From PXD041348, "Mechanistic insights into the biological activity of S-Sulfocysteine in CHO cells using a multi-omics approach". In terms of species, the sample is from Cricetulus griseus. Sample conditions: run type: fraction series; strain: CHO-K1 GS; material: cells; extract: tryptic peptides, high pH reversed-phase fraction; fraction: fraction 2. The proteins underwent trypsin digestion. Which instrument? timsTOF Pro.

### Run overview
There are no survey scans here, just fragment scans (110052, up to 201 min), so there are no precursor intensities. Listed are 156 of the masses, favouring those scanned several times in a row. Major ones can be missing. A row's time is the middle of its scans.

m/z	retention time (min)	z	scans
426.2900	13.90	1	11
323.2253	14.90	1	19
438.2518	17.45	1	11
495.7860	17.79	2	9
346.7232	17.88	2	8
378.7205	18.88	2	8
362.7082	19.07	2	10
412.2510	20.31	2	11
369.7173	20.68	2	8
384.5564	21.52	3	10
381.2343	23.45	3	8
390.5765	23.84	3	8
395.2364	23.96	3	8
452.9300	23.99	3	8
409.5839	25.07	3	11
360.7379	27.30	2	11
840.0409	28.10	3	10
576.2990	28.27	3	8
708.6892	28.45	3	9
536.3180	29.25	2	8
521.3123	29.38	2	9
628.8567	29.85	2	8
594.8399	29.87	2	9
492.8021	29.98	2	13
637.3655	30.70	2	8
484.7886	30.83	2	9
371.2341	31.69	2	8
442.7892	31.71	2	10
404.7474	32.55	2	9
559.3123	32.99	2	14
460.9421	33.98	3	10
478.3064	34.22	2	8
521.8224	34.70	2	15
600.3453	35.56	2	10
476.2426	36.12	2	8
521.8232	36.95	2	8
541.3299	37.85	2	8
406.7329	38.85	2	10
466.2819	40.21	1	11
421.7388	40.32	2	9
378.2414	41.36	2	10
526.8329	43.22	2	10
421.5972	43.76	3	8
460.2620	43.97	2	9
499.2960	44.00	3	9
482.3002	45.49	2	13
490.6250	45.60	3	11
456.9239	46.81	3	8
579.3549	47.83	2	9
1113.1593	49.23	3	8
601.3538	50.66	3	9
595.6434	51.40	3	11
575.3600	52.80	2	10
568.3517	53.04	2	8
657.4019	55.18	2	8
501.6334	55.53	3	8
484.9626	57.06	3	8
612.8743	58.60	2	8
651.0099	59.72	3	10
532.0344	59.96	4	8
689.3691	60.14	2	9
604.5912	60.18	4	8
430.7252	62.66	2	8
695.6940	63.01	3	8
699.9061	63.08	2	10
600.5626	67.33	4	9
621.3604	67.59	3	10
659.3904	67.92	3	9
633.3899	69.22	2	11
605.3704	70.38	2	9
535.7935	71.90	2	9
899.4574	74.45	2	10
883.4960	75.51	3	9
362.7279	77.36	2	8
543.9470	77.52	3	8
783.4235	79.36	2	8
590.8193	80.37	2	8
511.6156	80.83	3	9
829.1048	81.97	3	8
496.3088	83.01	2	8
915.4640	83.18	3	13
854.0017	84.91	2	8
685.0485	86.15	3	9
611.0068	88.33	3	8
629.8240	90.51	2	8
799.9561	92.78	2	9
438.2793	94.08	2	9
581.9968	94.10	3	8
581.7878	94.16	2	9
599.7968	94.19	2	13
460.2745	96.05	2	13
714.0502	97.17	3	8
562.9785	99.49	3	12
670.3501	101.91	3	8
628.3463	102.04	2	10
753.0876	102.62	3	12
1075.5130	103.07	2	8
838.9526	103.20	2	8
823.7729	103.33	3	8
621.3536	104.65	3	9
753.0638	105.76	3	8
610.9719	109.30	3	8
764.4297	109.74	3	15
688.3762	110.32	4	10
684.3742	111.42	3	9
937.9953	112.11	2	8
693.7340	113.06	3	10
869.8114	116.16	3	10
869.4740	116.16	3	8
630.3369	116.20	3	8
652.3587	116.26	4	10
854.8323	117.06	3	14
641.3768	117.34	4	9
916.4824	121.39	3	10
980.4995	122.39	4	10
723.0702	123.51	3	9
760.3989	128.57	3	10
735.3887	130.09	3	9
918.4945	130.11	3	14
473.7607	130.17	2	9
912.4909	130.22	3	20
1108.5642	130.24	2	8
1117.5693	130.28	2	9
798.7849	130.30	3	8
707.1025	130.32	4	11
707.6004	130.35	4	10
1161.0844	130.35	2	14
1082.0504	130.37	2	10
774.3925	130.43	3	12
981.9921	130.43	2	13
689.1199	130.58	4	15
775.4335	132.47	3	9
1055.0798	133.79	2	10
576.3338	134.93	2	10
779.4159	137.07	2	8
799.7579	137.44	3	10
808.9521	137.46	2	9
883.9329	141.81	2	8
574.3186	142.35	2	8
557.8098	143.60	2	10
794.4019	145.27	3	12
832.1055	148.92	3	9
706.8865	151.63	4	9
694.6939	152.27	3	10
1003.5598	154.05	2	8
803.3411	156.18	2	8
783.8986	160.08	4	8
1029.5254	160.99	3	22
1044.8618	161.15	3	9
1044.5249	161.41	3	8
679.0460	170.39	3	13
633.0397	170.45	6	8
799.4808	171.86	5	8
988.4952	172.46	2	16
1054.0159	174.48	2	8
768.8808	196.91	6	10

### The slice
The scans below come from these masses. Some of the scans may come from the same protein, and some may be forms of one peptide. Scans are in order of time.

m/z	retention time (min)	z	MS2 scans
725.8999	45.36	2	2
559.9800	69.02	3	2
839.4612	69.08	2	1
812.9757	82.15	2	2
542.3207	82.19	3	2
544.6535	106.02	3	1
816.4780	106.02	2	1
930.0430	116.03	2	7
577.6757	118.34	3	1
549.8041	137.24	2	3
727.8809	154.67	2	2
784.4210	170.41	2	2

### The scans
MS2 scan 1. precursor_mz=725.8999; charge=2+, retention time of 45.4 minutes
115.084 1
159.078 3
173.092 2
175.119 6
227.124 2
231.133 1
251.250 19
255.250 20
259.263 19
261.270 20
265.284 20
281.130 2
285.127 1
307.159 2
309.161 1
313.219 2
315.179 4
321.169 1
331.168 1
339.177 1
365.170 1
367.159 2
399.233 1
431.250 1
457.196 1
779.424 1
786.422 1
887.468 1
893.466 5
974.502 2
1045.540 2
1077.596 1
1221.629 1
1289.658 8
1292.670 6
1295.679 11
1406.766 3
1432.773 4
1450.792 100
Labelled peaks: {"y1 +R": 175.119, "y7": 786.422, "y8 +T": 887.468, "y9 +S": 974.502, "y10 +A": 1045.540, "b5": 779.424, "b6 +N": 893.466, "b8 +IA": 1077.596, "p": 1450.792}
Peptide: [+304.2071]-TASTNNIAQAR
Conf.: 90%

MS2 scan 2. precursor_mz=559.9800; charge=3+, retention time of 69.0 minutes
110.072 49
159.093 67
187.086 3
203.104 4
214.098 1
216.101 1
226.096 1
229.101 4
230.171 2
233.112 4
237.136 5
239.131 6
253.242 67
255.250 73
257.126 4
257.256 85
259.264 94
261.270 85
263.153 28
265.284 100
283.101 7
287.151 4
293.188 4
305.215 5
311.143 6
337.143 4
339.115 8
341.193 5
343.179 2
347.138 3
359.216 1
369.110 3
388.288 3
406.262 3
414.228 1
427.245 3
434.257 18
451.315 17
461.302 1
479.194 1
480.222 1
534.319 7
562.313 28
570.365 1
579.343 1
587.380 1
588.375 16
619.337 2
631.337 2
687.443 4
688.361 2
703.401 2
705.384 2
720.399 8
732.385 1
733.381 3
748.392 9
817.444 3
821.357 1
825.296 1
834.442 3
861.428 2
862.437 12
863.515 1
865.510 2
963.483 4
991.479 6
Labelled peaks: {"y1 +K[+304.2071]": 451.315, "y2 +H": 588.375, "y3 +V": 687.443, "b1 +[+304.2071]-E": 434.257, "b2 +Q": 562.313, "b3 +W": 748.392, "b4 +N": 862.437, "b5 +E": 991.479, "y2-H2O": 570.365, "a1": 406.262, "a2": 534.319, "a3": 720.399, "a4": 834.442, "a5": 963.483, "H immonium": 110.072, "W immonium": 159.093, "whole tag": 305.215}
Peptide: [+304.2071]-EQWNEVHK[+304.2071]
Conf.: 99%

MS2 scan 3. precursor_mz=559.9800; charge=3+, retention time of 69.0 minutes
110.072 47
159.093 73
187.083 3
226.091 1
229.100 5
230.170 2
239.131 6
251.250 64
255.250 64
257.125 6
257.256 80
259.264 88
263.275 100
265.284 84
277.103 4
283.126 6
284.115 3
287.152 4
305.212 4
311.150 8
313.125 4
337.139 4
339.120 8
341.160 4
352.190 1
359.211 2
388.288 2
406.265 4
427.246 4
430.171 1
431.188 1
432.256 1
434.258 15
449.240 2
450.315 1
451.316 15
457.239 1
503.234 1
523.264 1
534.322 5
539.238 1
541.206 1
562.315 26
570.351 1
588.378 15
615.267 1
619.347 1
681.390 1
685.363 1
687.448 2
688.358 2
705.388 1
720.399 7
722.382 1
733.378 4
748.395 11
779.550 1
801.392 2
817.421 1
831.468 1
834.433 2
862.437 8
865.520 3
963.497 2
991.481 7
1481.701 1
Same precursor as scan 2 and at about the same time. Shared peaks include scan 2's b1, b2, b3, b4, b5, y1, y2 and y3.
Labelled peaks: {"y1 +K[+304.2071]": 451.316, "y2 +H": 588.378, "y3 +V": 687.448, "b1 +[+304.2071]-E": 434.258, "b2 +Q": 562.315, "b3 +W": 748.395, "b4 +N": 862.437, "b5 +E": 991.481, "a1": 406.265, "a2": 534.322, "a3": 720.399, "int. WNE": 430.171, "H immonium": 110.072, "W immonium": 159.093, "whole tag": 305.212}
Peptide: [+304.2071]-EQWNEVHK[+304.2071]
Conf.: 99%

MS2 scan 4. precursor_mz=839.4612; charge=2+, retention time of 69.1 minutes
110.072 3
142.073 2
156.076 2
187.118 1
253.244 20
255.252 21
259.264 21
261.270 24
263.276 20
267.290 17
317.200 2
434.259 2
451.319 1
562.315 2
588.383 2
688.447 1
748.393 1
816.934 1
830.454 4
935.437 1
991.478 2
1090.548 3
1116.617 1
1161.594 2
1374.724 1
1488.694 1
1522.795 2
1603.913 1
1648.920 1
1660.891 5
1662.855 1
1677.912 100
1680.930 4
Same neutral mass as scan 2, at another charge and at about the same time. The peaks in common include that scan's b1, b2, b3, b5, y1 and y2.
Labelled peaks: {"y1 +K[+304.2071]": 451.319, "y2 +H": 588.383, "y6": 1116.617, "b1 +[+304.2071]-E": 434.259, "b2 +Q": 562.315, "b3 +W": 748.393, "b5 +NE": 991.478, "b6 +V": 1090.548, "p-H2O(2+)": 830.454, "p": 1677.912, "H immonium": 110.072}
Peptide: [+304.2071]-EQWNEVHK[+304.2071]
Conf.: 90%

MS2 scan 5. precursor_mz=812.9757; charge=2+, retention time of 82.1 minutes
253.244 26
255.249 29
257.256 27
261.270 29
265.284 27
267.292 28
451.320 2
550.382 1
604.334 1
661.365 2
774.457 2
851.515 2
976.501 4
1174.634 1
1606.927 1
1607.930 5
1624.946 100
Labelled peaks: {"y1 +K[+304.2071]": 451.320, "y2 +V": 550.382, "y5 +SDV": 851.515, "b3 +[+304.2071]-GQN": 604.334, "b4 +G": 661.365, "b5 +I": 774.457, "b7 +SD": 976.501, "b9 +VV": 1174.634, "p": 1624.946}
Peptide: [+304.2071]-GQNGISDVVK[+304.2071]
Conf.: 90%

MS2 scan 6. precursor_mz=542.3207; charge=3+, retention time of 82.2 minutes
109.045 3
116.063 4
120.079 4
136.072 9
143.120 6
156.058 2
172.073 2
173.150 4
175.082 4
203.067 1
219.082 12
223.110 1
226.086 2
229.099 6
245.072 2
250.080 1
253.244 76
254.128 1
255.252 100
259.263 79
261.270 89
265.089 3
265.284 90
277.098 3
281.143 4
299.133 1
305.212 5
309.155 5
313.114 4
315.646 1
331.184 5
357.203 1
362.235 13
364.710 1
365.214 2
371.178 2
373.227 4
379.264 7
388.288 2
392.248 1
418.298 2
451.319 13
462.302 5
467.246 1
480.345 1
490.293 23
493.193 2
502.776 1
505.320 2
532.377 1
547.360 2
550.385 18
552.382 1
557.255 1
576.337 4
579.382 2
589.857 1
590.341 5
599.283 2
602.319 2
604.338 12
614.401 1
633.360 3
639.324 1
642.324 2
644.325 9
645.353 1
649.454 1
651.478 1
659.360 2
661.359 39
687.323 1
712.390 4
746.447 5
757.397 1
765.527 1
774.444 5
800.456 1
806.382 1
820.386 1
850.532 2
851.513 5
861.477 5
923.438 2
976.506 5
Same neutral mass as scan 5, in a different charge state and at about the same time. Recurring here: that scan's b3, b4, b5, b7, y1, y2 and y5.
Labelled peaks: {"y1 +K[+304.2071]": 451.319, "y2 +V": 550.385, "y3 +V": 649.454, "y5 +SD": 851.513, "b1 +[+304.2071]-G": 362.235, "b2 +Q": 490.293, "b3 +N": 604.338, "b4 +G": 661.359, "b5 +I": 774.444, "b6 +S": 861.477, "b7 +D": 976.506, "y2-H2O": 532.377, "b4-NH3": 644.325, "a2": 462.302, "a3": 576.337, "a4": 633.360, "a5": 746.447, "whole tag": 305.212}
Peptide: [+304.2071]-GQNGISDVVK[+304.2071]
Conf.: 99%

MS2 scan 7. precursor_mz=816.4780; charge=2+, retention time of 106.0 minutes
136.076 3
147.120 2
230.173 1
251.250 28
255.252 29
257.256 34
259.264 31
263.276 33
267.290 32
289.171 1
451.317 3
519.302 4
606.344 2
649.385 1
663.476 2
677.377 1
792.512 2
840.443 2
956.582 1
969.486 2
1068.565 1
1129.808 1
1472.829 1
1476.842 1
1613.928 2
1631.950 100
Labelled peaks: {"y1 +K[+304.2071]": 451.317, "y3 +VI": 663.476, "y4 +E": 792.512, "b2 +[+304.2071]-VD": 519.302, "b3 +S": 606.344, "b4 +A": 677.377, "b5 +Y": 840.443, "b6 +E": 969.486, "b7 +V": 1068.565, "a4": 649.385, "p": 1631.950, "Y immonium": 136.076}
Peptide: [+304.2071]-VDSAYEVIK[+304.2071]
Conf.: 90%

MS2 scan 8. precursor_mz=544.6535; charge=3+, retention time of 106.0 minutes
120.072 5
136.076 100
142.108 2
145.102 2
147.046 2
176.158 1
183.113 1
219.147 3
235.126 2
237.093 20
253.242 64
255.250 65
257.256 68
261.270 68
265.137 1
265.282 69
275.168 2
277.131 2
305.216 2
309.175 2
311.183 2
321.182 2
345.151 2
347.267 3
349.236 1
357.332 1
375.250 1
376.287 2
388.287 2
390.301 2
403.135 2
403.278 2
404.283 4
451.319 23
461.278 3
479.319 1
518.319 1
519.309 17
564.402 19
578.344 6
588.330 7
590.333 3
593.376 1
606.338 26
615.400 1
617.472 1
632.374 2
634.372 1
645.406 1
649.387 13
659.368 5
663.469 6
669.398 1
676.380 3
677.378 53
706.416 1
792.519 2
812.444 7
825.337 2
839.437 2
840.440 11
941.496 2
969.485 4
The same neutral mass as scan 7, in a different charge state and at about the same time. Recurring here: that scan's b2, b3, b4, b5, b6, y1, y3 and y4.
Labelled peaks: {"y1 +K[+304.2071]": 451.319, "y2 +I": 564.402, "y3 +V": 663.469, "y4 +E": 792.519, "b1 +[+304.2071]-V": 404.283, "b2 +D": 519.309, "b3 +S": 606.338, "b4 +A": 677.378, "b5 +Y": 840.440, "b6 +E": 969.485, "b3-H2O": 588.330, "b4-H2O": 659.368, "a1": 376.287, "a3": 578.344, "a4": 649.387, "a5": 812.444, "Y immonium": 136.076, "whole tag": 305.216}
Peptide: [+304.2071]-VDSAYEVIK[+304.2071]
Conf.: 99%

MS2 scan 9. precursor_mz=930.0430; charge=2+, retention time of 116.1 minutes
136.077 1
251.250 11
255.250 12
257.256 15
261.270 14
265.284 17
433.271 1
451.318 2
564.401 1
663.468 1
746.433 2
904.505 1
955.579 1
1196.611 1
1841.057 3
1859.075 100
Compared with scan 7, this peptide measures about 227.13 Da heavier. The peaks in common include that scan's y1 and y3. Moved by the same mass: scan 7's b2 to 746.433 (b4 here), b4 to 904.505 (b6 here), b6 to 1196.611 (b8 here).
Labelled peaks: {"y1 +K[+304.2071]": 451.318, "y2 +I": 564.401, "y3 +V": 663.468, "y5 +YE": 955.579, "b1 +[+304.2071]-Q": 433.271, "b4 +VVD": 746.433, "b6 +SA": 904.505, "b8 +YE": 1196.611, "p": 1859.075, "Y immonium": 136.077}
Peptide: [+304.2071]-QVVDSAYEVIK[+304.2071]
Conf.: 90%

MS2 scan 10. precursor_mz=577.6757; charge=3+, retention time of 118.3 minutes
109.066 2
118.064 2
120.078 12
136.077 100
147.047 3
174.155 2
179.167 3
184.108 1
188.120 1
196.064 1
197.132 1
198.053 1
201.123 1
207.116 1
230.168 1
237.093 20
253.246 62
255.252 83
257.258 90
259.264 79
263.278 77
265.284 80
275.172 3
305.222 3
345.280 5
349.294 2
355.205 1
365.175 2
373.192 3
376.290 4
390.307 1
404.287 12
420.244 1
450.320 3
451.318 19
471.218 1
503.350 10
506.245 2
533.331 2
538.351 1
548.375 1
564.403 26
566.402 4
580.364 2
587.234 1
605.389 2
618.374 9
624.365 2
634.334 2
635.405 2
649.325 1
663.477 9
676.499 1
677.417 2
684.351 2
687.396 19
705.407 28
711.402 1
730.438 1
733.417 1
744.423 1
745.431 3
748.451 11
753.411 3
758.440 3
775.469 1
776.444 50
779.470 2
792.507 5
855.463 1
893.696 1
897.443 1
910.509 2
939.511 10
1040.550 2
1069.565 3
Compared with scan 7, the neutral mass is about 99.06 Da heavier. Shared peaks include that scan's y1, y3 and y4. Shifted by that mass: scan 7's b2 to 618.374 (b3 here), b3 to 705.407 (b4 here), b4 to 776.444 (b5 here), b5 to 939.511 (b6 here).
Labelled peaks: {"y1 +K[+304.2071]": 451.318, "y2 +I": 564.403, "y3 +V": 663.477, "y4 +E": 792.507, "b1 +[+304.2071]-V": 404.287, "b2 +V": 503.350, "b3 +D": 618.374, "b4 +S": 705.407, "b5 +A": 776.444, "b6 +Y": 939.511, "b4-H2O": 687.396, "b5-H2O": 758.440, "a1": 376.290, "a4": 677.417, "a5": 748.451, "Y immonium": 136.077}
Peptide: [+304.2071]-VVDSAYEVIK[+304.2071]
Conf.: 99%

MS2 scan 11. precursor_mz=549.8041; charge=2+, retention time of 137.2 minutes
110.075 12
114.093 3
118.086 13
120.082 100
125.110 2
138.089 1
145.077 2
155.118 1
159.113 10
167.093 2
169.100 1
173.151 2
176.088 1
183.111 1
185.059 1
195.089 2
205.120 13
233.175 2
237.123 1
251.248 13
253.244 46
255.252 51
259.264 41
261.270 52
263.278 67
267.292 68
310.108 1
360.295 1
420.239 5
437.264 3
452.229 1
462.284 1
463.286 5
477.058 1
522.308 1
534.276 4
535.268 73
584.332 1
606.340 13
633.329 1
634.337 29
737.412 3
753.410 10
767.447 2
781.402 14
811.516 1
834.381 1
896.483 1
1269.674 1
Labelled peaks: {"y1 +V": 118.086, "y2 +S": 205.120, "b1 +[+304.2071]-D": 420.239, "b2 +D": 535.268, "b3 +V": 634.337, "b4 +F": 781.402, "a3": 606.340, "a4": 753.410, "F immonium": 120.082}
Peptide: [+304.2071]-DDVFLSV
Conf.: 98%

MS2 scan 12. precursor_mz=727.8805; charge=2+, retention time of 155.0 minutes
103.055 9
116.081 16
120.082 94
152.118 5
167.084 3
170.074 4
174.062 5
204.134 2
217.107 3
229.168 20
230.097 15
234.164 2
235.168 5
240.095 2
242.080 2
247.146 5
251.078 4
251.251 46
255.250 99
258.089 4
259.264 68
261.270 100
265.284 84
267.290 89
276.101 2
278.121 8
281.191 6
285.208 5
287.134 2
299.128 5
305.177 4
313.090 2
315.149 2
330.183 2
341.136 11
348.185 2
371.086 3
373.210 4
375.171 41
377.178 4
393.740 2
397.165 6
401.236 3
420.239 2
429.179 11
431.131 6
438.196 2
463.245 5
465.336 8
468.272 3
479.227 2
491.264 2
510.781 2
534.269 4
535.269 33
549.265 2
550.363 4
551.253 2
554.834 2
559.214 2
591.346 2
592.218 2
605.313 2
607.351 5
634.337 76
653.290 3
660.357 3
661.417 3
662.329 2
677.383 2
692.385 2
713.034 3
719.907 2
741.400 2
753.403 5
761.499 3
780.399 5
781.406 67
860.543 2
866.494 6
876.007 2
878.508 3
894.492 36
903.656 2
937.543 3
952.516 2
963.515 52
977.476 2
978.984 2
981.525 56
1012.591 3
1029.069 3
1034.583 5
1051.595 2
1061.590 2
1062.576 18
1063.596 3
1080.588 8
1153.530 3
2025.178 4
Compared with scan 11, the neutral mass is about 356.15 Da heavier. The peaks in common include that scan's b1, b2, b3 and b4.
Labelled peaks: {"y2 +C[+57.0215]V": 278.121, "y3 +P": 375.171, "b1 +[+304.2071]-D": 420.239, "b2 +D": 535.269, "b3 +V": 634.337, "b4 +F": 781.406, "b5 +L": 894.492, "b6 +S": 981.525, "b7 +V": 1080.588, "b6-H2O": 963.515, "b7-H2O": 1062.576, "a5": 866.494, "F immonium": 120.082}
Peptide: [+304.2071]-DDVFLSVPC[+57.0215]V
Conf.: 99%

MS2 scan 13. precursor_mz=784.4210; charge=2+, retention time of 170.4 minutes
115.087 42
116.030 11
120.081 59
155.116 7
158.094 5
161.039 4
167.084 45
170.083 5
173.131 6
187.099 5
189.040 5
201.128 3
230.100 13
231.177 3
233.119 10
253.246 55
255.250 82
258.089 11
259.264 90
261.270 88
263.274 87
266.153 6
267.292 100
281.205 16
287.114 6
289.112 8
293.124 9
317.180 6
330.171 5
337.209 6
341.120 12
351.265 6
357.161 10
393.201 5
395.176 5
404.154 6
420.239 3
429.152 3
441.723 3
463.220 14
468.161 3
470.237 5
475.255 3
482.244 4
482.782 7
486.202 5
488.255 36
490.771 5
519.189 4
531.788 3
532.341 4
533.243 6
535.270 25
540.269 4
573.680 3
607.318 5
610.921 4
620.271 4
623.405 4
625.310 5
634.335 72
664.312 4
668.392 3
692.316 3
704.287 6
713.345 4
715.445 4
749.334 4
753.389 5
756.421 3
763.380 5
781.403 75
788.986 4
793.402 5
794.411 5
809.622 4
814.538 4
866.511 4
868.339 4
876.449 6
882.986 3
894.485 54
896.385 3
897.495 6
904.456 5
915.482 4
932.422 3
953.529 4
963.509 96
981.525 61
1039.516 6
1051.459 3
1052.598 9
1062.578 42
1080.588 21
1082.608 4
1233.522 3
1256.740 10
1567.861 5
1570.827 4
Against scan 12, the neutral mass is about 113.08 Da heavier. Recurring here: scan 12's b1, b2, b3, b4, b5, b6 and b7. Shifted by that mass: scan 12's y3 to 488.255 (y4 here).
Labelled peaks: {"y4": 488.255, "b1 +[+304.2071]-D": 420.239, "b2 +D": 535.270, "b3 +V": 634.335, "b4 +F": 781.403, "b5 +L": 894.485, "b6 +S": 981.525, "b7 +V": 1080.588, "b4-H2O": 763.380, "b6-H2O": 963.509, "b7-H2O": 1062.578, "a6": 953.529, "a7": 1052.598, "int. VPC[+57.0215]": 357.161, "int. DVFL": 475.255, "F immonium": 120.081}
Peptide: [+304.2071]-DDVFLSVPC[+57.0215]VL
Conf.: 99%

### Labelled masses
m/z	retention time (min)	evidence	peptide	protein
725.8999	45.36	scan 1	[+304.2071]-TASTNNIAQAR	Gng12
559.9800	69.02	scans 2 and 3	[+304.2071]-EQWNEVHK[+304.2071]	L-lactate dehydrogenase (G3I255)
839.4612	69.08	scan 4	[+304.2071]-EQWNEVHK[+304.2071]	L-lactate dehydrogenase (G3I255)
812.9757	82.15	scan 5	[+304.2071]-GQNGISDVVK[+304.2071]	L-lactate dehydrogenase (G3I255)
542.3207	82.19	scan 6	[+304.2071]-GQNGISDVVK[+304.2071]	L-lactate dehydrogenase (G3I255)
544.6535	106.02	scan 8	[+304.2071]-VDSAYEVIK[+304.2071]	L-lactate dehydrogenase (G3I255)
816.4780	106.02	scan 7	[+304.2071]-VDSAYEVIK[+304.2071]	L-lactate dehydrogenase (G3I255)
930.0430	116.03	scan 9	[+304.2071]-QVVDSAYEVIK[+304.2071]	L-lactate dehydrogenase (G3I255)
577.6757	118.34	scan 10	[+304.2071]-VVDSAYEVIK[+304.2071]	L-lactate dehydrogenase (G3I255)
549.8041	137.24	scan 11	[+304.2071]-DDVFLSV	L-lactate dehydrogenase (G3I255)
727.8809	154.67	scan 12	[+304.2071]-DDVFLSVPC[+57.0215]V	L-lactate dehydrogenase (G3I255)
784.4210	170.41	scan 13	[+304.2071]-DDVFLSVPC[+57.0215]VL	L-lactate dehydrogenase (G3I255)

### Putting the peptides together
- Scans 2, 3, 4, 5, 6, 7, 8, 9, 10, 11, 12 and 13: 8 peptides of L-lactate dehydrogenase (I79_017480, G3I255). These scans cover residues 275-293 and 335-355 of its 382 residues.